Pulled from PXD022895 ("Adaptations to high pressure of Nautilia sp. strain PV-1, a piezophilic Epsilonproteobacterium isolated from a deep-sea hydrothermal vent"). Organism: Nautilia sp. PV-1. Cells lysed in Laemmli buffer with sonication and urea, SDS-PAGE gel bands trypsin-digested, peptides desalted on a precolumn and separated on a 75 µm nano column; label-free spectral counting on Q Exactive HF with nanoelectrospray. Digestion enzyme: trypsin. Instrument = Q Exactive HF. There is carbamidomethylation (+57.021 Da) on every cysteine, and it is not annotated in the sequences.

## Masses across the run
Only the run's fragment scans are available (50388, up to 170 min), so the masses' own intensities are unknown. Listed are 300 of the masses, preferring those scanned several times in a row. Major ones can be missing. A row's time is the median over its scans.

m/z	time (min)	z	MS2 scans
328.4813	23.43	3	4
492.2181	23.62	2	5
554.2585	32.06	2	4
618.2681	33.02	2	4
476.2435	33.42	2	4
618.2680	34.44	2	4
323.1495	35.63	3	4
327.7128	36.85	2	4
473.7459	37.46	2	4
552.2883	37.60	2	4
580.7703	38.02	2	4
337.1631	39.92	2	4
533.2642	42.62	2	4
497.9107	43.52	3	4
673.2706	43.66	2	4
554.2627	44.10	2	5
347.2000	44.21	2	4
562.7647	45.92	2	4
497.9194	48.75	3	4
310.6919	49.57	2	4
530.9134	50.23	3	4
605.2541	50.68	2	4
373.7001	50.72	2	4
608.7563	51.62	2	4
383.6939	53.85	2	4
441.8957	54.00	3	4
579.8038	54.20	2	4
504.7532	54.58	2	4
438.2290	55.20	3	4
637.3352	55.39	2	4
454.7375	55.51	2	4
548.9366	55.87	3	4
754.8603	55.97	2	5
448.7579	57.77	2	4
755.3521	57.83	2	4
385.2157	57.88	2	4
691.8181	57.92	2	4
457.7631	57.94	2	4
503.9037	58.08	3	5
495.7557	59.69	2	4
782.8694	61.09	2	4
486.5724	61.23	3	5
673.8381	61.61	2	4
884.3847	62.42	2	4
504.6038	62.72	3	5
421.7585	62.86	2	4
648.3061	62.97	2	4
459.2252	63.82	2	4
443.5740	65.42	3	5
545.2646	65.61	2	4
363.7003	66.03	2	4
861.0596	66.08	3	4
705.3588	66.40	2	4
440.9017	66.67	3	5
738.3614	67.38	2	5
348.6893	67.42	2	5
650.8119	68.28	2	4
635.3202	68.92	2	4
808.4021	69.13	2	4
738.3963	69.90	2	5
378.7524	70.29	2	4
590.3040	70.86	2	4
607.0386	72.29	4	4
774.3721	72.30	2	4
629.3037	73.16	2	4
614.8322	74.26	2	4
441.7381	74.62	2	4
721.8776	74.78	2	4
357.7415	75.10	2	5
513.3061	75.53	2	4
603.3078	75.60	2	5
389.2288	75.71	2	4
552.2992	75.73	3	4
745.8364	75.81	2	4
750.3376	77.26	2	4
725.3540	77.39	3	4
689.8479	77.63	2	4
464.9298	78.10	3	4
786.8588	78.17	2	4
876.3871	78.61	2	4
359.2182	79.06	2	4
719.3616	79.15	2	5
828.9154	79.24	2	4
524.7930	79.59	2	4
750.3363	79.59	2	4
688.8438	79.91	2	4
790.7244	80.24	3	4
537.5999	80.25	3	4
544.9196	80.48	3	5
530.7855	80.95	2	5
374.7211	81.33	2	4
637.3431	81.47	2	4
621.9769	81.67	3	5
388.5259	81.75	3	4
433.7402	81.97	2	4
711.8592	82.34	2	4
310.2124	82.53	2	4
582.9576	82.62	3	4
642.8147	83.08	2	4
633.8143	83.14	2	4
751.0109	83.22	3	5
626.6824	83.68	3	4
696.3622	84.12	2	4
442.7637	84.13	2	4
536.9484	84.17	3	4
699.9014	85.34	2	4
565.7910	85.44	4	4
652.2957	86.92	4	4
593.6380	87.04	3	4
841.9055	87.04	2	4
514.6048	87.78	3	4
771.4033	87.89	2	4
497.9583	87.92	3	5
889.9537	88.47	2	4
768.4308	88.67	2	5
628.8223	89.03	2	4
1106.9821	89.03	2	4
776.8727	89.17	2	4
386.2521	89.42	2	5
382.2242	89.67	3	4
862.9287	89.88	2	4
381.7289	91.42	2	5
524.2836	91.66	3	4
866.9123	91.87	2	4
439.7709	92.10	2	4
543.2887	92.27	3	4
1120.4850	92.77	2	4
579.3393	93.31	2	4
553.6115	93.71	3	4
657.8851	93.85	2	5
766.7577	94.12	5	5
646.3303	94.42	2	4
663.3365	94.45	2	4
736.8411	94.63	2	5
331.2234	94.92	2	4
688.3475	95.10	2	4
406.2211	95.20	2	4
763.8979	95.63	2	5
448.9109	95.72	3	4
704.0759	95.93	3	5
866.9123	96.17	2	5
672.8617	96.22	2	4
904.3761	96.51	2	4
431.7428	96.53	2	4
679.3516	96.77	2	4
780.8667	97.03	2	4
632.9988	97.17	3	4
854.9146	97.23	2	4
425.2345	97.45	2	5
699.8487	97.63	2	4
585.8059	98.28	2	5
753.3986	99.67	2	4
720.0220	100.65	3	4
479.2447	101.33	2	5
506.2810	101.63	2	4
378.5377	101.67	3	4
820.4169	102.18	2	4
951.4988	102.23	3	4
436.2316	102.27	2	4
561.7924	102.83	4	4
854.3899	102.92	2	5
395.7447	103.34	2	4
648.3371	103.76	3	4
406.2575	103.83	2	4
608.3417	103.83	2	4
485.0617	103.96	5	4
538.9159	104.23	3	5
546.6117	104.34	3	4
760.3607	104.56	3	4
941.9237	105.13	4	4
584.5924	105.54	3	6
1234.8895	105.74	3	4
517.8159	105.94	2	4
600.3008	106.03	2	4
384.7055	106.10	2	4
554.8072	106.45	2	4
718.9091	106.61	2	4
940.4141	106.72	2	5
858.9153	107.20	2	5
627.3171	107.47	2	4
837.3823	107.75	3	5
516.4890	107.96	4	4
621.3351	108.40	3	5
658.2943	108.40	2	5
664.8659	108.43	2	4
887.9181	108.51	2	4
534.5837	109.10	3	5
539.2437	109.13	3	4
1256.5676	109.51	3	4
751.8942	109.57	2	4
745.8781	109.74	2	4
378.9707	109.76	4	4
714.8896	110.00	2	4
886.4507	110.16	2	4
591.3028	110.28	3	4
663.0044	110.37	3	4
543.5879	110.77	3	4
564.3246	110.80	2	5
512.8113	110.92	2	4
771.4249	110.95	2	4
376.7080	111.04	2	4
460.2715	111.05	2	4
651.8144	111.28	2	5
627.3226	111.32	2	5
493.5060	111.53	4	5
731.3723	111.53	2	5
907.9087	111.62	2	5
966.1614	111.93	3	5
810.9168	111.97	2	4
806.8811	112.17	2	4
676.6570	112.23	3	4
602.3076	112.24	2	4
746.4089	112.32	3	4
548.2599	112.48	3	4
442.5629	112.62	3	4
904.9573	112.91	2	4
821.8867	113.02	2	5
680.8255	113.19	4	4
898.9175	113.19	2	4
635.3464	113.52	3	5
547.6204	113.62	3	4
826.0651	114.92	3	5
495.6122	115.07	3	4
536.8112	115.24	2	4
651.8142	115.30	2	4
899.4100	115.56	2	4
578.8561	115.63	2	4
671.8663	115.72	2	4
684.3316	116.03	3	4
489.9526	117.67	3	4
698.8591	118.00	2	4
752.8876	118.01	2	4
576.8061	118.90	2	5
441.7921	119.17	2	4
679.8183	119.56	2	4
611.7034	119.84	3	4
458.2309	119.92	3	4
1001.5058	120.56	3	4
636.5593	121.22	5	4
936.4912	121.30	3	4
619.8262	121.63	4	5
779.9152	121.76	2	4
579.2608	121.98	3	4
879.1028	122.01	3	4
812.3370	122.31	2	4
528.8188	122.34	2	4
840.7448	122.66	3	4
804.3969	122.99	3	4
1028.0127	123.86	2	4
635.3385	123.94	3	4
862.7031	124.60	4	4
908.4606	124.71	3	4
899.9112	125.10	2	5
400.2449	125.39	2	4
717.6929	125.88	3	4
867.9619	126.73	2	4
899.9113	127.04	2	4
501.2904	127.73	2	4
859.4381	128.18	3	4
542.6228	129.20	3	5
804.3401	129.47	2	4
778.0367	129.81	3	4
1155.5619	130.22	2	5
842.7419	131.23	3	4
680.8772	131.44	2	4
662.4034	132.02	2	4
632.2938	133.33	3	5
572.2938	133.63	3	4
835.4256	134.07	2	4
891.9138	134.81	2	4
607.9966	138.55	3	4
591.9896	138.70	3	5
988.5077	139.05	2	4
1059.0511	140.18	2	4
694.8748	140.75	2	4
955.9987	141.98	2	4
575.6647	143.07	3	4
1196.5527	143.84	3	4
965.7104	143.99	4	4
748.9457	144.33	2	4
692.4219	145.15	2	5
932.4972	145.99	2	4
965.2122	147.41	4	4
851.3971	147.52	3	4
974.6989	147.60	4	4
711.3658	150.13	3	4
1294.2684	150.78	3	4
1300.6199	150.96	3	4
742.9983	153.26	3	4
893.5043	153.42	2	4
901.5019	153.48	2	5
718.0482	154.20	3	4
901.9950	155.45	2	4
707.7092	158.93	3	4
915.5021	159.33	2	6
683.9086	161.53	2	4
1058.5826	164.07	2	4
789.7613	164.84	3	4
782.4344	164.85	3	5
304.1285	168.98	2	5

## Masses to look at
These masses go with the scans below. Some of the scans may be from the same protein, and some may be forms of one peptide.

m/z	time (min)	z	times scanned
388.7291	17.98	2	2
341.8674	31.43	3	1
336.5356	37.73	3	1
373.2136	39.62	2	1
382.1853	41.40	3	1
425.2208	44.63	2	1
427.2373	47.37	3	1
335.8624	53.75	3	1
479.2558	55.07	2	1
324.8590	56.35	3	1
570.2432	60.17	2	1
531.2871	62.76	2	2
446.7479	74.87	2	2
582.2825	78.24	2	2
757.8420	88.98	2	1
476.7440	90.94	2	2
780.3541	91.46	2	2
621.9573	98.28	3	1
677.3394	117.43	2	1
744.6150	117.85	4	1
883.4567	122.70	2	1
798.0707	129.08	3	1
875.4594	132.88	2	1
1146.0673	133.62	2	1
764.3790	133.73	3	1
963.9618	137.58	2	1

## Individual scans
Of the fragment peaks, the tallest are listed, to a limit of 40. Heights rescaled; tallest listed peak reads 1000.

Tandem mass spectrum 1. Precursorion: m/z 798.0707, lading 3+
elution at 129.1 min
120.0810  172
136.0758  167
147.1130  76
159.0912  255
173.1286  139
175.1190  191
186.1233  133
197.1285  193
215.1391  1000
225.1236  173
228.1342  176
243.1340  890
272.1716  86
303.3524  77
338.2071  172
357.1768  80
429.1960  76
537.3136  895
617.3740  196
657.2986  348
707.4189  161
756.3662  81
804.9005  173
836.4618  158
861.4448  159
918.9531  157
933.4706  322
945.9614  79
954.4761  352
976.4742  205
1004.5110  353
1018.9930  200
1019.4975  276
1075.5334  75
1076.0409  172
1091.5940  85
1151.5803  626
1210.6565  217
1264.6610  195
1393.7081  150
Ions assigned: 175.1190 -> y1+, 617.3740 -> y5+, 933.4706 -> y8+, 1004.5110 -> y9+, 1151.5803 -> y10+, 1264.6610 -> y11+, 1393.7081 -> y12+, 804.9005 -> y14++, 861.4448 -> y15++, 918.9531 -> y16++, 954.4761 -> y17++, 1018.9930 -> y18++, 1075.5334 -> y19++, 243.1340 -> b2+, 945.9614 -> y17-NH3++, 225.1236 -> b2-H2O+, 338.2071 -> b3-H2O+, 215.1391 -> a2+, 228.1342 -> internal IN, 429.1960 -> internal LEAD, 120.0810 -> immonium F, 1019.4975 -> y18++ M+1, 1076.0409 -> y19++ M+1
Top candidate: ELLEADINTEIFASNDSLNKR
Confidence in the match: 99%
Next best: nothing close
Protein: Threonine--tRNA ligase (thrS, B9L5U7, Nautilia profundicola)

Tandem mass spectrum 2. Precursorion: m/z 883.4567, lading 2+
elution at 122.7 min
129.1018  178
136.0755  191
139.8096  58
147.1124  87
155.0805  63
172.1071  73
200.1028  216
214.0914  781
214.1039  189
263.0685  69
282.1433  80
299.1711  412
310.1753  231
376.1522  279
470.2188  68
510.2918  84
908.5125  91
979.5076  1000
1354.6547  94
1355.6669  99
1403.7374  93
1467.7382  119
Ions assigned: 147.1124 -> y1+, 310.1753 -> y2+, 510.2918 -> y4+, 979.5076 -> y9+, 1354.6547 -> y12+, 1467.7382 -> y13+, 200.1028 -> b2+, 299.1711 -> b3+, 129.1018 -> y1-H2O+, 1403.7374 -> y13-CH4SO+, 282.1433 -> b3-NH3+, 172.1071 -> a2+, 155.0805 -> internal PG, 263.0685 -> internal DM(+15.99), 376.1522 -> internal LDM(+15.99), 136.0755 -> immonium Y, 1355.6669 -> y12+ M+1
Top candidate: QAVLDM(+15.99)IPGDTVSIYK
Confidence in the match: 90%
Next best: nothing close
Protein: Threonine--tRNA ligase (thrS, B9L5U7, Nautilia profundicola)

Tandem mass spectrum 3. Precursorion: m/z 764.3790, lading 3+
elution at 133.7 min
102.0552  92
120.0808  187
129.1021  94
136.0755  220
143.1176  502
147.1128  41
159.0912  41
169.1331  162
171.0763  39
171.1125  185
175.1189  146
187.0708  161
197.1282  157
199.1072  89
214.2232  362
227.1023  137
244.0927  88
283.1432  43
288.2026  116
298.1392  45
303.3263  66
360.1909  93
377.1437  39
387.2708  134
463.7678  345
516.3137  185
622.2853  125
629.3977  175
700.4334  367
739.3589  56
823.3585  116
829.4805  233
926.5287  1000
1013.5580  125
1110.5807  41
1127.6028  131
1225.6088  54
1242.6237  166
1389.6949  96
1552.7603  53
Ions assigned: 175.1189 -> y1+, 288.2026 -> y2+, 387.2708 -> y3+, 516.3137 -> y4+, 629.3977 -> y5+, 700.4334 -> y6+, 829.4805 -> y7+, 926.5287 -> y8+, 463.7678 -> y8++, 1013.5580 -> y9+, 1127.6028 -> y10+, 1242.6237 -> y11+, 1389.6949 -> y12+, 1552.7603 -> y13+, 171.1125 -> b2+, 739.3589 -> b8+, 1110.5807 -> y10-NH3+, 1225.6088 -> y11-NH3+, 622.2853 -> b7-H2O+, 143.1176 -> a2+, 169.1331 -> internal PV-CO, 187.0708 -> internal EG, 197.1282 -> internal PV, 199.1072 -> internal EP-CO, 227.1023 -> internal EP, 244.0927 -> internal EGG, 298.1392 -> internal PEA, 360.1909 -> internal PVY, 377.1437 -> internal FDN, 102.0552 -> immonium E, 120.0808 -> immonium F, 136.0755 -> immonium Y
Top candidate: GIEGGEPVYFDNSPEALEVIR
Confidence in the match: 99%
Next best: nothing close
Protein: Threonine--tRNA ligase (thrS, B9L5U7, Nautilia profundicola)

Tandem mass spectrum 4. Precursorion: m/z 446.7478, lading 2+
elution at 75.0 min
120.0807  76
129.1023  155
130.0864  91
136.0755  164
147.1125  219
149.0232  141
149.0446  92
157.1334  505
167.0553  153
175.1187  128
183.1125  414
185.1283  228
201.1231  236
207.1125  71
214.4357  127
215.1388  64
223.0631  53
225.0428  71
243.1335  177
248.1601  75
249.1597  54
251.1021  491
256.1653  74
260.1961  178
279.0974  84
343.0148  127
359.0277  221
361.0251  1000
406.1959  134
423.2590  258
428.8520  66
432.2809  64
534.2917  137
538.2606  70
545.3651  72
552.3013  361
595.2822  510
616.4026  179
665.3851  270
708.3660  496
Ions assigned: 175.1187 -> y1+, 538.2606 -> y4+, 595.2822 -> y5+, 708.3660 -> y6+, 185.1283 -> b2+, 157.1334 -> a2+, 120.0807 -> immonium F
Top candidate: AIIGSFER
Confidence in the match: 95%
Next best: nothing close
Protein: Threonine--tRNA ligase (thrS, B9L5U7, Nautilia profundicola)

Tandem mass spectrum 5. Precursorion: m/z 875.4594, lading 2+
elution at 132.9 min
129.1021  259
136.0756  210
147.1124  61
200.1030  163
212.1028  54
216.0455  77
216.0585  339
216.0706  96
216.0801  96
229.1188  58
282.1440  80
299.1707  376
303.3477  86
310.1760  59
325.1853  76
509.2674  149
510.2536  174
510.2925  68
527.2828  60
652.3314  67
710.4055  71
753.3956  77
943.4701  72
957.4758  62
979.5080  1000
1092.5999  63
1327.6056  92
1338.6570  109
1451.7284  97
Relative to scan 2, the neutral mass is about 15.99 Da lighter. Shared peaks include scan 2's b2+, b3+, y1+, y2+, y4+ and y9+. Shifted by that mass: scan 2's y12+ to 1338.6570, y13+ to 1451.7284.
Ions assigned: 147.1124 -> y1+, 310.1760 -> y2+, 510.2925 -> y4+, 710.4055 -> y6+, 979.5080 -> y9+, 1092.5999 -> y10+, 1338.6570 -> y12+, 1451.7284 -> y13+, 200.1030 -> b2+, 299.1707 -> b3+, 527.2828 -> b5+, 129.1021 -> y1-H2O+, 282.1440 -> b3-NH3+, 509.2674 -> b5-H2O+, 510.2536 -> b5-NH3+, 753.3956 -> b7-H2O+, 229.1188 -> internal LD, 136.0756 -> immonium Y
Top candidate: QAVLDMIPGDTVSIYK
Confidence in the match: 99%
Next best: nothing close
Protein: Threonine--tRNA ligase (thrS, B9L5U7, Nautilia profundicola)

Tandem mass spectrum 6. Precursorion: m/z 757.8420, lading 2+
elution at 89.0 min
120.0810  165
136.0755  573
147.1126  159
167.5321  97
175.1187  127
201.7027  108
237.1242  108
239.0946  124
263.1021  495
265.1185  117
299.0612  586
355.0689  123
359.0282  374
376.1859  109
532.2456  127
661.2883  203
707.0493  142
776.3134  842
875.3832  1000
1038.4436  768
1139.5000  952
Ions assigned: 175.1187 -> y1+, 532.2456 -> y4+, 661.2883 -> y5+, 776.3134 -> y6+, 875.3832 -> y7+, 1038.4436 -> y8+, 1139.5000 -> y9+, 263.1021 -> b2+, 376.1859 -> b3+, 237.1242 -> internal TY-CO, 265.1185 -> internal TY, 120.0810 -> immonium F, 136.0755 -> immonium Y
Top candidate: FDITYVDENNER
Confidence in the match: 99%
Next best: nothing close
Protein: Threonine--tRNA ligase (thrS, B9L5U7, Nautilia profundicola)

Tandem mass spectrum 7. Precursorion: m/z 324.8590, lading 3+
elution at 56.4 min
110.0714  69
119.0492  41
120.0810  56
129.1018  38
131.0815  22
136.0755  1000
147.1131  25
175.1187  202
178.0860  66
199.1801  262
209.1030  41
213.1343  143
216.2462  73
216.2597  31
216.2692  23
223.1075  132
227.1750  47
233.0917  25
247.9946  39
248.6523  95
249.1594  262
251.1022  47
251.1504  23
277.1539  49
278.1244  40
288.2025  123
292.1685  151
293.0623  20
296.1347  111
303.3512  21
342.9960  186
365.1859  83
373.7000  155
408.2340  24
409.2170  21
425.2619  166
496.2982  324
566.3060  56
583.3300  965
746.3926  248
Ions assigned: 175.1187 -> y1+, 288.2025 -> y2+, 425.2619 -> y3+, 213.1343 -> y3++, 496.2982 -> y4+, 248.6523 -> y4++, 583.3300 -> y5+, 292.1685 -> y5++, 746.3926 -> y6+, 373.7000 -> y6++, 227.1750 -> b2+, 408.2340 -> y3-NH3+, 566.3060 -> y5-NH3+, 365.1859 -> y6-NH3++, 199.1801 -> a2+, 209.1030 -> internal AH, 223.1075 -> internal YS-CO, 233.0917 -> internal YS-H2O, 249.1594 -> internal LY-CO, 251.1022 -> internal YS, 251.1504 -> internal HI, 277.1539 -> internal LY, 278.1244 -> internal SAH-H2O, 296.1347 -> internal SAH, 409.2170 -> internal SAHI, 110.0714 -> immonium H, 136.0755 -> immonium Y
Top candidate: LLYSAHIR
Confidence in the match: 99%
Next best: nothing close
Protein: Threonine--tRNA ligase (thrS, B9L5U7, Nautilia profundicola)

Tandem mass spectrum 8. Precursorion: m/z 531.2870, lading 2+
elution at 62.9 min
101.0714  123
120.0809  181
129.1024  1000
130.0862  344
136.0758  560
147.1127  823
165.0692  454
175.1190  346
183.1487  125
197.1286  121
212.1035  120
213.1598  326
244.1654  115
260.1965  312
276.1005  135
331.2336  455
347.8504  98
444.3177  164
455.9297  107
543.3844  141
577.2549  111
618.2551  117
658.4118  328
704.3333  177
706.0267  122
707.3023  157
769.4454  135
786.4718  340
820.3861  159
Ions assigned: 147.1127 -> y1+, 260.1965 -> y2+, 331.2336 -> y3+, 444.3177 -> y4+, 543.3844 -> y5+, 658.4118 -> y6+, 786.4718 -> y7+, 276.1005 -> b2+, 618.2551 -> b5+, 129.1024 -> y1-H2O+, 130.0862 -> y1-NH3+, 769.4454 -> y7-NH3+, 212.1035 -> b2-CH4SO+, 213.1598 -> internal VI, 101.0714 -> immonium Q
Top candidate: M(+15.99)QQDVIALK
Confidence in the match: 99%
Next best: nothing close
Protein: Threonine--tRNA ligase (thrS, B9L5U7, Nautilia profundicola)

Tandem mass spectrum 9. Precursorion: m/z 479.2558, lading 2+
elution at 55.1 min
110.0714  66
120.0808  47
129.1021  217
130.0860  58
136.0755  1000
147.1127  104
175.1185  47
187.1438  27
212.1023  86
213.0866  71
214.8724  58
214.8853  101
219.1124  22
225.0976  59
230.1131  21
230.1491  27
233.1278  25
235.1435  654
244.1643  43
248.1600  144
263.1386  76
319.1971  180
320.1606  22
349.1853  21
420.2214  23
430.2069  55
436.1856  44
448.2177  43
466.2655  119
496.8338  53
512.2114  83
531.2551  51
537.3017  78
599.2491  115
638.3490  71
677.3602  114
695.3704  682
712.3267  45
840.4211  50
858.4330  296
Ions assigned: 147.1127 -> y1+, 248.1600 -> y2+, 319.1971 -> y3+, 466.2655 -> y4+, 537.3017 -> y5+, 638.3490 -> y6+, 695.3704 -> y7+, 858.4330 -> y8+, 263.1386 -> b2+, 320.1606 -> b3+, 129.1021 -> y1-H2O+, 130.0860 -> y1-NH3+, 230.1491 -> y2-H2O+, 677.3602 -> y7-H2O+, 840.4211 -> y8-H2O+, 235.1435 -> a2+, 212.1023 -> internal GTA-H2O, 219.1124 -> internal AF, 230.1131 -> internal GTA, 120.0808 -> immonium F, 136.0755 -> immonium Y
Top candidate: VYGTAFATK
Confidence in the match: 99%
Next best: nothing close
Protein: Threonine--tRNA ligase (thrS, B9L5U7, Nautilia profundicola)

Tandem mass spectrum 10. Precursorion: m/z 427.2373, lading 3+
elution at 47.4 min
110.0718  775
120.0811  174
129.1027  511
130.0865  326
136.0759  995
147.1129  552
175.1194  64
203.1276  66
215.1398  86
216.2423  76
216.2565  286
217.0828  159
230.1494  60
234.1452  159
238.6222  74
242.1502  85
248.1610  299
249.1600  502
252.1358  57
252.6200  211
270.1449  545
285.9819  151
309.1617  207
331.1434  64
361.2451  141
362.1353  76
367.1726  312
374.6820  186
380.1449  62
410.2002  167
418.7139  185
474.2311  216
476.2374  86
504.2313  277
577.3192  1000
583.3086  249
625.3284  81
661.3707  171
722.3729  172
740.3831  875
Ions assigned: 147.1129 -> y1+, 230.1494 -> y4++, 661.3707 -> y6+, 367.1726 -> b4+, 504.2313 -> b5+, 252.6200 -> b5++, 309.1617 -> b6++, 374.6820 -> b7++, 410.2002 -> b8++, 474.2311 -> b9++, 129.1027 -> y1-H2O+, 130.0865 -> y1-NH3+, 476.2374 -> a5+, 331.1434 -> internal MAQ, 110.0718 -> immonium H
Top candidate: HSAAHLMAQAIK with an M+2 precursor
Confidence in the match: 90%
Next best: nothing close
Protein: Threonine--tRNA ligase (thrS, B9L5U7, Nautilia profundicola)

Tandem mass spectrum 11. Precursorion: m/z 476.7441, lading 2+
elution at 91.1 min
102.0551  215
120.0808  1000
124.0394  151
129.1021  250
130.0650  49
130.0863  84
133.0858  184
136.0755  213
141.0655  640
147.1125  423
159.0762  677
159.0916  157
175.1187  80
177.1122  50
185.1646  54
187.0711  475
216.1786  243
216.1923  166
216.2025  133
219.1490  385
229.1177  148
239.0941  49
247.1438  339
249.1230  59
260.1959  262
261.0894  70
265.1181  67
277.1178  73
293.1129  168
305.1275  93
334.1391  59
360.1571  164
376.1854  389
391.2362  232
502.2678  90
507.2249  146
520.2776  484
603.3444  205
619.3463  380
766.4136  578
Ions assigned: 147.1125 -> y1+, 260.1959 -> y2+, 391.2362 -> y3+, 520.2776 -> y4+, 619.3463 -> y5+, 766.4136 -> y6+, 187.0711 -> b2+, 334.1391 -> b3+, 129.1021 -> y1-H2O+, 130.0863 -> y1-NH3+, 502.2678 -> y4-H2O+, 159.0762 -> a2+, 219.1490 -> internal FV-CO, 229.1177 -> internal VE, 247.1438 -> internal FV, 249.1230 -> internal EF-CO, 261.0894 -> internal EM, 277.1178 -> internal EF, 360.1571 -> internal VEM, 376.1854 -> internal EFV, 507.2249 -> internal FVEM, 102.0551 -> immonium E, 120.0808 -> immonium F
Top candidate: GEFVEMIK
Confidence in the match: 99%
Next best: nothing close
Protein: Threonine--tRNA ligase (thrS, B9L5U7, Nautilia profundicola)

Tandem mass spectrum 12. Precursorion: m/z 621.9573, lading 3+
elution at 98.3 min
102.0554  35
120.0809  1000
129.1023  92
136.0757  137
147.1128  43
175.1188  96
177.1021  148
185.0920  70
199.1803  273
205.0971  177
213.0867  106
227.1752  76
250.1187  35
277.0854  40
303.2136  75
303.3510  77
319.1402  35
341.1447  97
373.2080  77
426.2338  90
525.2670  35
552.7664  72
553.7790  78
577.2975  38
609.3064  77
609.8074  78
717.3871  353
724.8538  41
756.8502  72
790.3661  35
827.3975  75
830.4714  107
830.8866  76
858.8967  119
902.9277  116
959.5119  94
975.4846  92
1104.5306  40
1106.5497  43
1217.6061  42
Ions assigned: 147.1128 -> y1+, 373.2080 -> y3+, 717.3871 -> y6+, 830.4714 -> y7+, 959.5119 -> y8+, 1106.5497 -> y9+, 553.7790 -> y9++, 756.8502 -> y12++, 858.8967 -> y14++, 205.0971 -> b2+, 129.1023 -> y1-H2O+, 724.8538 -> y12-CH4SO++, 177.1021 -> a2+, 277.0854 -> internal EM(+15.99), 319.1402 -> internal GFN, 102.0554 -> immonium E, 120.0809 -> immonium F, 136.0757 -> immonium Y
Top candidate: FGFNYEM(+15.99)EISTRPEK
Confidence in the match: 99%
Next best: nothing close
Protein: Threonine--tRNA ligase (thrS, B9L5U7, Nautilia profundicola)

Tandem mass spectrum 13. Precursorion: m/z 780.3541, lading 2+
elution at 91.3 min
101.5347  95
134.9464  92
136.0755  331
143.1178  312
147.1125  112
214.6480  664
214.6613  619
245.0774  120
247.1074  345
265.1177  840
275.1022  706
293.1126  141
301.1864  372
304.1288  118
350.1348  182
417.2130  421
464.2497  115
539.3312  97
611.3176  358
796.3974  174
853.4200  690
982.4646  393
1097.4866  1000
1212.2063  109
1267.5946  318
Ions assigned: 147.1125 -> y1+, 301.1864 -> y3+, 464.2497 -> y4+, 611.3176 -> y5+, 796.3974 -> y8+, 853.4200 -> y9+, 982.4646 -> y10+, 1097.4866 -> y11+, 1267.5946 -> y13+, 293.1126 -> b2+, 350.1348 -> b3+, 275.1022 -> b2-H2O+, 265.1177 -> a2+, 245.0774 -> internal DE, 136.0755 -> immonium Y
Top candidate: EYGIDEGGGAFYGPK
Confidence in the match: 99%
Next best: nothing close
Protein: Threonine--tRNA ligase (thrS, B9L5U7, Nautilia profundicola)

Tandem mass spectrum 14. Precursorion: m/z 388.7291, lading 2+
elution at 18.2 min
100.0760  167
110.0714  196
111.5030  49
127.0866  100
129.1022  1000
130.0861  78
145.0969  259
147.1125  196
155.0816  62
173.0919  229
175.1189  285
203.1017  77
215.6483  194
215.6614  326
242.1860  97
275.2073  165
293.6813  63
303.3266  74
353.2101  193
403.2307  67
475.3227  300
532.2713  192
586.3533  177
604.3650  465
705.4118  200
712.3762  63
Ions assigned: 147.1125 -> y1+, 275.2073 -> y2+, 475.3227 -> y4+, 604.3650 -> y5+, 705.4118 -> y6+, 353.2101 -> y6++, 173.0919 -> b2+, 129.1022 -> y1-H2O+, 130.0861 -> y1-NH3+, 586.3533 -> y5-H2O+, 293.6813 -> y5-H2O++, 155.0816 -> b2-H2O+, 145.0969 -> a2+, 242.1860 -> internal LK
Top candidate: ATESLKK
Confidence in the match: 90%
Next best: nothing close
Protein: Threonine--tRNA ligase (thrS, B9L5U7, Nautilia profundicola)

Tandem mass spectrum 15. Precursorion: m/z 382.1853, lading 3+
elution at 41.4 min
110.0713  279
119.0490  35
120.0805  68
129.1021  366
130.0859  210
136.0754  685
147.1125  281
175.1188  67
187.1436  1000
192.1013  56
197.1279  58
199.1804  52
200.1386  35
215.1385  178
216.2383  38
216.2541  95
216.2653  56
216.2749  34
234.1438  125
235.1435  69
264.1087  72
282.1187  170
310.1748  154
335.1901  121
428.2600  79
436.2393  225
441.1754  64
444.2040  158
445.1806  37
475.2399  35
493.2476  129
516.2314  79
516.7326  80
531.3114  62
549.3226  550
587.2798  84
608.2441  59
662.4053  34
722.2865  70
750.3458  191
Ions assigned: 147.1125 -> y1+, 310.1748 -> y2+, 587.2798 -> y4+, 750.3458 -> y5+, 444.2040 -> y6++, 516.2314 -> y8++, 129.1021 -> y1-H2O+, 130.0859 -> y1-NH3+, 264.1087 -> internal SGH-H2O, 282.1187 -> internal SGH, 441.1754 -> internal YYN, 445.1806 -> internal SGHY, 110.0713 -> immonium H, 136.0754 -> immonium Y, 516.7326 -> y8++ M+1
Top candidate: ISGHYYNYK
Confidence in the match: 98%
Next best: nothing close
Protein: Threonine--tRNA ligase (thrS, B9L5U7, Nautilia profundicola)

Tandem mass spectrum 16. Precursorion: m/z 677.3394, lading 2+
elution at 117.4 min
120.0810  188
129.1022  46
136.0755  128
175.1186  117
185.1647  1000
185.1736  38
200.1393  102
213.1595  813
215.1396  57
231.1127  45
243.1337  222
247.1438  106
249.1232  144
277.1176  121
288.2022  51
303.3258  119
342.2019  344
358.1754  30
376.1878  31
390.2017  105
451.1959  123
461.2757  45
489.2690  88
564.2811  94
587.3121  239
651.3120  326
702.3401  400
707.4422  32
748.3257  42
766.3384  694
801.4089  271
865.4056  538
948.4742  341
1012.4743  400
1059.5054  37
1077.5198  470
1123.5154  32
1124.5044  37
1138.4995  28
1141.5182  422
Ions assigned: 175.1186 -> y1+, 451.1959 -> y3+, 564.2811 -> y4+, 651.3120 -> y5+, 766.3384 -> y6+, 865.4056 -> y7+, 1012.4743 -> y8+, 1141.5182 -> y9+, 213.1595 -> b2+, 342.2019 -> b3+, 489.2690 -> b4+, 587.3121 -> y5-CH4SO+, 702.3401 -> y6-CH4SO+, 748.3257 -> y6-H2O+, 801.4089 -> y7-CH4SO+, 948.4742 -> y8-CH4SO+, 1077.5198 -> y9-CH4SO+, 1123.5154 -> y9-H2O+, 185.1647 -> a2+, 461.2757 -> a4+, 215.1396 -> internal LE-CO, 243.1337 -> internal LE, 247.1438 -> internal FV, 249.1232 -> internal EF-CO, 277.1176 -> internal EF, 358.1754 -> internal EFV-H2O, 376.1878 -> internal EFV, 390.2017 -> internal LEF, 120.0810 -> immonium F
Top candidate: VLEFVDSIM(+15.99)ER
Confidence in the match: 99%
Next best: nothing close
Protein: Threonine--tRNA ligase (thrS, B9L5U7, Nautilia profundicola)

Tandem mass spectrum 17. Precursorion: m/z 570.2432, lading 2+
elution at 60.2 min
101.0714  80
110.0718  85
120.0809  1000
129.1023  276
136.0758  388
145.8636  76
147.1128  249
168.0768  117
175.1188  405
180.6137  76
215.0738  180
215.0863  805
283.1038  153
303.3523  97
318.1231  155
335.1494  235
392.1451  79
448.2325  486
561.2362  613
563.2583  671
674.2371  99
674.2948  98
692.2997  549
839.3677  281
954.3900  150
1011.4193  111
Ions assigned: 175.1188 -> y1+, 335.1494 -> y2+, 448.2325 -> y3+, 563.2583 -> y4+, 692.2997 -> y5+, 839.3677 -> y6+, 954.3900 -> y7+, 1011.4193 -> y8+, 318.1231 -> y2-NH3+, 674.2948 -> y5-H2O+, 168.0768 -> b2-H2O+, 283.1038 -> b3-H2O+, 674.2371 -> b6-H2O+, 101.0714 -> a1+, 561.2362 -> parent-H2O++, 392.1451 -> internal DFE, 120.0809 -> immonium F
Top candidate: QGDFEDLCR
Confidence in the match: 99%
Next best: nothing close
Protein: Threonine--tRNA ligase (thrS, B9L5U7, Nautilia profundicola)

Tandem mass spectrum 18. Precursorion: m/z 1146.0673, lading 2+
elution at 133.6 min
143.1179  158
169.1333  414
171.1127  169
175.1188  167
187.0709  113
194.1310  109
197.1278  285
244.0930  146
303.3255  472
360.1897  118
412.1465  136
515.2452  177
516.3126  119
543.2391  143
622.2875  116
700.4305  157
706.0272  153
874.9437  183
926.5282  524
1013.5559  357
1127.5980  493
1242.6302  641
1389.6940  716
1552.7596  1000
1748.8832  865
The same neutral mass as scan 3, at another charge and at about the same time. Recurring here: scan 3's y4+, y6+, y8+, y9+, y10+, y11+, y12+ and y13+.
Ions assigned: 175.1188 -> y1+, 516.3126 -> y4+, 700.4305 -> y6+, 926.5282 -> y8+, 1013.5559 -> y9+, 1127.5980 -> y10+, 1242.6302 -> y11+, 1389.6940 -> y12+, 1552.7596 -> y13+, 1748.8832 -> y15+, 874.9437 -> y15++, 171.1127 -> b2+, 543.2391 -> b6+, 622.2875 -> b7-H2O+, 143.1179 -> a2+, 515.2452 -> a6+, 169.1333 -> internal PV-CO, 187.0709 -> internal EG, 197.1278 -> internal PV, 244.0930 -> internal EGG, 360.1897 -> internal PVY
Top candidate: GIEGGEPVYFDNSPEALEVIR
Confidence in the match: 99%
Next best: nothing close
Protein: Threonine--tRNA ligase (thrS, B9L5U7, Nautilia profundicola)

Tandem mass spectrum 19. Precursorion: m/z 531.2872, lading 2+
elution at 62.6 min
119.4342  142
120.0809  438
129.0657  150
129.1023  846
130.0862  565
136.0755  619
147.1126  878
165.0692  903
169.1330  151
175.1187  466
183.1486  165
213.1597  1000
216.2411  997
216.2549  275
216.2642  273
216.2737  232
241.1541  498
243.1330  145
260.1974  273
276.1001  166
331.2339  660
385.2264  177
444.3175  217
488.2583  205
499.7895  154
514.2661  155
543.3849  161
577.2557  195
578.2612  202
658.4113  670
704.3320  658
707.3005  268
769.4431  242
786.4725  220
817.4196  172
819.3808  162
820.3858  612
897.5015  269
Same precursor as scan 8 and at about the same time. Shared peaks include scan 8's b2+, y1+, y2+, y3+, y4+, y5+, y6+ and y7+.
Ions assigned: 147.1126 -> y1+, 260.1974 -> y2+, 331.2339 -> y3+, 444.3175 -> y4+, 543.3849 -> y5+, 658.4113 -> y6+, 786.4725 -> y7+, 276.1001 -> b2+, 129.1023 -> y1-H2O+, 130.0862 -> y1-NH3+, 769.4431 -> y7-NH3+, 385.2264 -> y7-NH3++, 897.5015 -> y8-NH3+
Top candidate: M(+15.99)QQDVIALK
Confidence in the match: 99%
Next best: nothing close
Protein: Threonine--tRNA ligase (thrS, B9L5U7, Nautilia profundicola)

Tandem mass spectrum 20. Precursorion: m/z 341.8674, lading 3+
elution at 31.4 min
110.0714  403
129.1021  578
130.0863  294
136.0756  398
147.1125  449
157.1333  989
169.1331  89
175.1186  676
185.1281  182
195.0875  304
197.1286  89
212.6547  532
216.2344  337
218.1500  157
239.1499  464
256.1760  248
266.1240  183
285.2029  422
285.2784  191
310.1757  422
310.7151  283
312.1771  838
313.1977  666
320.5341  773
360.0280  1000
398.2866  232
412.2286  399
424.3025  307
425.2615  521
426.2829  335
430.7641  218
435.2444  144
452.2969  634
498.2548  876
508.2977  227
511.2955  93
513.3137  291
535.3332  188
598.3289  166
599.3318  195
Ions assigned: 175.1186 -> y1+, 312.1771 -> y2+, 425.2615 -> y3+, 256.1760 -> b2+, 452.2969 -> b4+, 599.3318 -> b5+, 508.2977 -> y4-CH4SO+, 239.1499 -> b2-NH3+, 535.3332 -> b5-CH4SO+, 424.3025 -> a4+, 320.5341 -> parent-CH4SO+++, 110.0714 -> immonium H
Top candidate: VRPVM(+15.99)IHR
Confidence in the match: 99%
Next best: nothing close
Protein: Threonine--tRNA ligase (thrS, B9L5U7, Nautilia profundicola)

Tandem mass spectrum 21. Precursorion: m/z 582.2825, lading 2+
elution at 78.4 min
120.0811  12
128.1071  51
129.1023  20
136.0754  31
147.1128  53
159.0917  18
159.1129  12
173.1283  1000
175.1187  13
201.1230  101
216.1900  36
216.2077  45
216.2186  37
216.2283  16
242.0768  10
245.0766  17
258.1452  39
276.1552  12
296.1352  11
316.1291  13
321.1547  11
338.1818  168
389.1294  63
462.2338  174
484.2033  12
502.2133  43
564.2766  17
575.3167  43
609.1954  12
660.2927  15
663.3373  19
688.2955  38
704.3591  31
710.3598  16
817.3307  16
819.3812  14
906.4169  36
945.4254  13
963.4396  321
Ions assigned: 147.1128 -> y1+, 276.1552 -> y2+, 462.2338 -> y3+, 575.3167 -> y4+, 704.3591 -> y5+, 819.3812 -> y6+, 906.4169 -> y7+, 963.4396 -> y8+, 201.1230 -> b2+, 258.1452 -> b3+, 129.1023 -> y1-H2O+, 945.4254 -> y8-H2O+, 173.1283 -> a2+, 245.0766 -> internal DE, 316.1291 -> internal WE, 389.1294 -> internal GSDE, 159.0917 -> immonium W
Top candidate: SIGSDEIWEK
Confidence in the match: 99%
Next best: nothing close
Protein: Threonine--tRNA ligase (thrS, B9L5U7, Nautilia profundicola)

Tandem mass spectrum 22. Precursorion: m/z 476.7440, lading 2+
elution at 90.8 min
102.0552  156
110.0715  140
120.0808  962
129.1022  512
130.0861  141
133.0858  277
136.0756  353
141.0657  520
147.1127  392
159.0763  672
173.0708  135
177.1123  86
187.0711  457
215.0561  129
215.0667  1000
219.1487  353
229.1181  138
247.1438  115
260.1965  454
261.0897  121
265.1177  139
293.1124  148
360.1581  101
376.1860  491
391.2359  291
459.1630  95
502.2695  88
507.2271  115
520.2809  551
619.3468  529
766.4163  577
Same precursor as scan 11 and at about the same time. The peaks in common include scan 11's b2+, y1+, y2+, y3+, y4+, y5+ and y6+.
Ions assigned: 147.1127 -> y1+, 260.1965 -> y2+, 391.2359 -> y3+, 520.2809 -> y4+, 619.3468 -> y5+, 766.4163 -> y6+, 187.0711 -> b2+, 129.1022 -> y1-H2O+, 130.0861 -> y1-NH3+, 502.2695 -> y4-H2O+, 159.0763 -> a2+, 219.1487 -> internal FV-CO, 229.1181 -> internal VE, 247.1438 -> internal FV, 261.0897 -> internal EM, 360.1581 -> internal VEM, 376.1860 -> internal EFV, 507.2271 -> internal FVEM, 102.0552 -> immonium E, 120.0808 -> immonium F
Top candidate: GEFVEMIK
Confidence in the match: 99%
Next best: nothing close
Protein: Threonine--tRNA ligase (thrS, B9L5U7, Nautilia profundicola)

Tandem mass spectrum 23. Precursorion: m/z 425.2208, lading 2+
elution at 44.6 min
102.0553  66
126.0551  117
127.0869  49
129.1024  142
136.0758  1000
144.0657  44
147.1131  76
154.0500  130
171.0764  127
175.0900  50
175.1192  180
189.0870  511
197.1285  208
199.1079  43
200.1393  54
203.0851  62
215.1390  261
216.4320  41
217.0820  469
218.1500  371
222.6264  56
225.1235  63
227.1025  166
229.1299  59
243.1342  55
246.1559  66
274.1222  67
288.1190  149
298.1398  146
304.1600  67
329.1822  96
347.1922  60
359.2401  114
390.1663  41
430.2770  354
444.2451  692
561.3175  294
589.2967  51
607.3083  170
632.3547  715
Ions assigned: 147.1131 -> y1+, 218.1500 -> y2+, 347.1922 -> y3+, 444.2451 -> y4+, 222.6264 -> y4++, 607.3083 -> y5+, 304.1600 -> y5++, 243.1342 -> b2+, 129.1024 -> y1-H2O+, 200.1393 -> y2-H2O+, 329.1822 -> y3-H2O+, 589.2967 -> y5-H2O+, 225.1235 -> b2-H2O+, 102.0553 -> a1+, 215.1390 -> a2+, 199.1079 -> internal PE-CO, 227.1025 -> internal PE, 298.1398 -> internal PEA, 390.1663 -> internal YPE, 136.0758 -> immonium Y
Top candidate: ELYPEAK
Confidence in the match: 90%
Next best: nothing close
Protein: Threonine--tRNA ligase (thrS, B9L5U7, Nautilia profundicola)

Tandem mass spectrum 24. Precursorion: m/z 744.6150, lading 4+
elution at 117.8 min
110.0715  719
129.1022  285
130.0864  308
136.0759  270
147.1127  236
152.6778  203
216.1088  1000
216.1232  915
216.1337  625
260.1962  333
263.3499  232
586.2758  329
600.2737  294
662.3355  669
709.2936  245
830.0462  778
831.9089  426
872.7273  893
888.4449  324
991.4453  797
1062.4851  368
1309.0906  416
Ions assigned: 147.1127 -> y1+, 260.1962 -> y2+, 831.9089 -> y13++, 888.4449 -> y14++, 991.4453 -> b8+, 1062.4851 -> b9+, 600.2737 -> b10++, 872.7273 -> b21+++, 129.1022 -> y1-H2O+, 130.0864 -> y1-NH3+, 110.0715 -> immonium H
Top candidate: VREFTQDDAHIFCRPDQIEEEVIK with an M+1 precursor
Confidence in the match: 90%
Next best: nothing close
Protein: Threonine--tRNA ligase (thrS, B9L5U7, Nautilia profundicola)

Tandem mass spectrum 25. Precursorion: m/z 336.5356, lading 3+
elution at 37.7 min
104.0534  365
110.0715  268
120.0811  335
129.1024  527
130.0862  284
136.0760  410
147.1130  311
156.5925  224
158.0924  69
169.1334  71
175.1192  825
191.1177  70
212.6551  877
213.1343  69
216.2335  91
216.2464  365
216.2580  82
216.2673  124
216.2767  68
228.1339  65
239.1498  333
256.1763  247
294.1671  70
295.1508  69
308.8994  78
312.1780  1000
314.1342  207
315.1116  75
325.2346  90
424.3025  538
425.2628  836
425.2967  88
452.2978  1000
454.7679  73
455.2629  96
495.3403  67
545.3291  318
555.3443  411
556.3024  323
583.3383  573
Relative to scan 20, the neutral mass is about 16.00 Da lighter. Recurring here: scan 20's b2+, b4+, y1+, y2+ and y3+. Moved by the same mass: scan 20's b5+ to 583.3383.
Ions assigned: 175.1192 -> y1+, 312.1780 -> y2+, 156.5925 -> y2++, 425.2628 -> y3+, 213.1343 -> y3++, 556.3024 -> y4+, 454.7679 -> y7++, 256.1763 -> b2+, 452.2978 -> b4+, 583.3383 -> b5+, 158.0924 -> y1-NH3+, 294.1671 -> y2-H2O+, 295.1508 -> y2-NH3+, 239.1498 -> b2-NH3+, 120.0811 -> b2-NH3++, 325.2346 -> a3+, 424.3025 -> a4+, 555.3443 -> a5+, 104.0534 -> immonium M, 110.0715 -> immonium H
Top candidate: VRPVMIHR
Confidence in the match: 99%
Next best: nothing close
Protein: Threonine--tRNA ligase (thrS, B9L5U7, Nautilia profundicola)

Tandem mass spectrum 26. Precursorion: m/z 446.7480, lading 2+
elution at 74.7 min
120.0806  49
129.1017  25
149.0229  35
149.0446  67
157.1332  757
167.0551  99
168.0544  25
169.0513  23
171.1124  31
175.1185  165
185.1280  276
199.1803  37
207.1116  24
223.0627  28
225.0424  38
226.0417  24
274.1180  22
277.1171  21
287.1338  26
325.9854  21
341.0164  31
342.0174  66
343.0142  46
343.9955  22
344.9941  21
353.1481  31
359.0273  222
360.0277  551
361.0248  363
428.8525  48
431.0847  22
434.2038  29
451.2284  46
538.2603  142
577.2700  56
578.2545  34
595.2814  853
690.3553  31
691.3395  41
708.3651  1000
The same precursor as scan 4 and at about the same time. The peaks in common include scan 4's b2+, y1+, y4+, y5+ and y6+.
Ions assigned: 175.1185 -> y1+, 451.2284 -> y3+, 538.2603 -> y4+, 595.2814 -> y5+, 708.3651 -> y6+, 185.1280 -> b2+, 287.1338 -> y2-NH3+, 434.2038 -> y3-NH3+, 577.2700 -> y5-H2O+, 578.2545 -> y5-NH3+, 690.3553 -> y6-H2O+, 691.3395 -> y6-NH3+, 157.1332 -> a2+, 171.1124 -> internal IG, 277.1171 -> internal FE, 120.0806 -> immonium F
Top candidate: AIIGSFER
Confidence in the match: 99%
Next best: nothing close
Protein: Threonine--tRNA ligase (thrS, B9L5U7, Nautilia profundicola)

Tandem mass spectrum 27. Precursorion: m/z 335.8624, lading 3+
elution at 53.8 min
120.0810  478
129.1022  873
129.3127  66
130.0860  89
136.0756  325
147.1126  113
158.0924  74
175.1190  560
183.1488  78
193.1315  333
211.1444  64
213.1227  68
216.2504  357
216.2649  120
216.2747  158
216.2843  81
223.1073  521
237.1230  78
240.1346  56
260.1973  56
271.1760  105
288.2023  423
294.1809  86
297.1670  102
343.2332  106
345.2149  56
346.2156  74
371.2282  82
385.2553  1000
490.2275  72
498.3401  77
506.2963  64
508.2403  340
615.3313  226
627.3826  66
Ions assigned: 175.1190 -> y1+, 288.2023 -> y2+, 385.2553 -> y3+, 193.1315 -> y3++, 498.3401 -> y4+, 627.3826 -> y5+, 508.2403 -> b4+, 158.0924 -> y1-NH3+, 271.1760 -> y2-NH3+, 490.2275 -> b4-H2O+, 223.1073 -> a2+, 183.1488 -> internal LP-CO, 211.1444 -> internal LP, 371.2282 -> internal KEL, 136.0756 -> immonium Y
Top candidate: SYKELPLR
Confidence in the match: 99%
Next best: nothing close
Protein: Threonine--tRNA ligase (thrS, B9L5U7, Nautilia profundicola)

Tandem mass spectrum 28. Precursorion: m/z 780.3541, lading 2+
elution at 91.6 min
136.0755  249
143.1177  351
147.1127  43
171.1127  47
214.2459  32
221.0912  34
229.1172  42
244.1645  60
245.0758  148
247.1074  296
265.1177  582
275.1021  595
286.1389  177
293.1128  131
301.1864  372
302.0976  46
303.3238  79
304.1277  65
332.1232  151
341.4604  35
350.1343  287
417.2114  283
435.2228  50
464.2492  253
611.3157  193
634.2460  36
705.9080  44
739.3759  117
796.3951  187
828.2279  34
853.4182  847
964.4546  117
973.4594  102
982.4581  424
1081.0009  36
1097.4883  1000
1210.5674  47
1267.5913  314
Same precursor as scan 13 and at about the same time. Recurring here: that scan's y3+, y4+, y5+, y8+, y9+, y10+, y11+ and y13+.
Ions assigned: 147.1127 -> y1+, 244.1645 -> y2+, 301.1864 -> y3+, 464.2492 -> y4+, 611.3157 -> y5+, 739.3759 -> y7+, 796.3951 -> y8+, 853.4182 -> y9+, 982.4581 -> y10+, 1097.4883 -> y11+, 1210.5674 -> y12+, 1267.5913 -> y13+, 293.1128 -> b2+, 350.1343 -> b3+, 964.4546 -> y10-H2O+, 275.1021 -> b2-H2O+, 332.1232 -> b3-H2O+, 265.1177 -> a2+, 143.1177 -> internal GI-CO, 171.1127 -> internal GI, 221.0912 -> internal YG, 229.1172 -> internal ID, 245.0758 -> internal DE, 286.1389 -> internal GID, 302.0976 -> internal DEG, 136.0755 -> immonium Y
Top candidate: EYGIDEGGGAFYGPK
Confidence in the match: 99%
Next best: nothing close
Protein: Threonine--tRNA ligase (thrS, B9L5U7, Nautilia profundicola)

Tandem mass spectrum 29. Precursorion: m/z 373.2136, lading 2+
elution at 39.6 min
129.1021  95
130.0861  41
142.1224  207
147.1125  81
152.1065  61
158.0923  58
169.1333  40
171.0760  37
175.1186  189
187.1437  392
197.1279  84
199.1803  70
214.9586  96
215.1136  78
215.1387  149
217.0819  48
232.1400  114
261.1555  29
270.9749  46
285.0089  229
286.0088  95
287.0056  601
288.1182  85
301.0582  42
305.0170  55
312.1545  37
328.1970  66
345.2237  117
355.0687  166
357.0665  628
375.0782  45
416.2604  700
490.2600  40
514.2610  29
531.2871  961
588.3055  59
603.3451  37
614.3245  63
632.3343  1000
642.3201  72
Ions assigned: 175.1186 -> y1+, 232.1400 -> y2+, 345.2237 -> y3+, 416.2604 -> y4+, 531.2871 -> y5+, 632.3343 -> y6+, 215.1387 -> b2+, 158.0923 -> y1-NH3+, 215.1136 -> y2-NH3+, 328.1970 -> y3-NH3+, 514.2610 -> y5-NH3+, 614.3245 -> y6-H2O+, 197.1279 -> b2-H2O+, 312.1545 -> b3-H2O+, 187.1437 -> a2+, 217.0819 -> internal TD, 288.1182 -> internal TDA
Top candidate: ITDAIGR
Confidence in the match: 99%
Next best: nothing close
Protein: Threonine--tRNA ligase (thrS, B9L5U7, Nautilia profundicola)

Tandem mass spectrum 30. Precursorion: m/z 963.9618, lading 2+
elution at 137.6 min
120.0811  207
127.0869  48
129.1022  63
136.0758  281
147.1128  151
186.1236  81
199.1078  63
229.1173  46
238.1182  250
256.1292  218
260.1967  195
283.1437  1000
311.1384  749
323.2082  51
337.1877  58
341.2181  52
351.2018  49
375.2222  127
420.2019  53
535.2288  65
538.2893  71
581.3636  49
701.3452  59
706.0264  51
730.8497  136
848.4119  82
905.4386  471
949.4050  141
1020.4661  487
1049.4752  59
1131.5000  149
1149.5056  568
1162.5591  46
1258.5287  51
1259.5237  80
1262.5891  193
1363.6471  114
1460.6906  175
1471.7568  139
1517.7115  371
Ions assigned: 147.1128 -> y1+, 260.1967 -> y2+, 375.2222 -> y3+, 538.2893 -> y4+, 701.3452 -> y5+, 848.4119 -> y6+, 905.4386 -> y7+, 1020.4661 -> y8+, 1149.5056 -> y9+, 1262.5891 -> y10+, 1363.6471 -> y11+, 1460.6906 -> y12+, 730.8497 -> y12++, 1517.7115 -> y13+, 311.1384 -> b2+, 129.1022 -> y1-H2O+, 1131.5000 -> y9-H2O+, 283.1437 -> a2+, 199.1078 -> internal PT, 229.1173 -> internal DL, 238.1182 -> internal GPT-H2O, 256.1292 -> internal GPT, 120.0811 -> immonium F, 136.0758 -> immonium Y
Top candidate: FYVGPTIEN(+0.98)GFYYDLK
Confidence in the match: 99%
Next best: nothing close
Protein: Threonine--tRNA ligase (thrS, B9L5U7, Nautilia profundicola)

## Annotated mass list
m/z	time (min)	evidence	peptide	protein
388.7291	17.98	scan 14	ATESLKK	thrS
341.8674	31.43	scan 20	VRPVM(+15.99)IHR	thrS
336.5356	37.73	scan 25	VRPVMIHR	thrS
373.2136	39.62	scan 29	ITDAIGR	thrS
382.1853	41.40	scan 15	ISGHYYNYK	thrS
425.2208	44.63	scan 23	ELYPEAK	thrS
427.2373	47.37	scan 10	HSAAHLMAQAIK with an M+2 precursor	thrS
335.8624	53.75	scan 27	SYKELPLR	thrS
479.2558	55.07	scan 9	VYGTAFATK	thrS
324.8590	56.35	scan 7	LLYSAHIR	thrS
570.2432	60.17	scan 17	QGDFEDLCR	thrS
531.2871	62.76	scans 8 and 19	M(+15.99)QQDVIALK	thrS
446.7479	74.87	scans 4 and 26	AIIGSFER	thrS
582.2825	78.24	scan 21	SIGSDEIWEK	thrS
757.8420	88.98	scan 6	FDITYVDENNER	thrS
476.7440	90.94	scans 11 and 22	GEFVEMIK	thrS
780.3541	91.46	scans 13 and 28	EYGIDEGGGAFYGPK	thrS
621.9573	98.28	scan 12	FGFNYEM(+15.99)EISTRPEK	thrS
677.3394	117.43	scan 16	VLEFVDSIM(+15.99)ER	thrS
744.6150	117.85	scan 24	VREFTQDDAHIFCRPDQIEEEVIK with an M+1 precursor	thrS
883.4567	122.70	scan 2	QAVLDM(+15.99)IPGDTVSIYK	thrS
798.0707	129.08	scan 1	ELLEADINTEIFASNDSLNKR	thrS
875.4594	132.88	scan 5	QAVLDMIPGDTVSIYK	thrS
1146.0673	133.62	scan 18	GIEGGEPVYFDNSPEALEVIR	thrS
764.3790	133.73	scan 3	GIEGGEPVYFDNSPEALEVIR	thrS
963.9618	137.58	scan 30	FYVGPTIEN(+0.98)GFYYDLK	thrS

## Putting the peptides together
- Scans 1, 2, 3, 4, 5, 6, 7, 8, 9, 10, 11, 12, 13, 14, 15, 16, 17, 18, 19, 20, 21, 22, 23, 24, 25, 26, 27, 28, 29 and 30: 23 peptides of Threonine--tRNA ligase (thrS, B9L5U7, Nautilia profundicola). These scans cover residues 1-9, 24-79, 127-151, 186-194, 249-256, 275-283, 323-330, 352-418, 426-440, 445-451, 468-495, 536-556 and 597-604 of its 611 residues.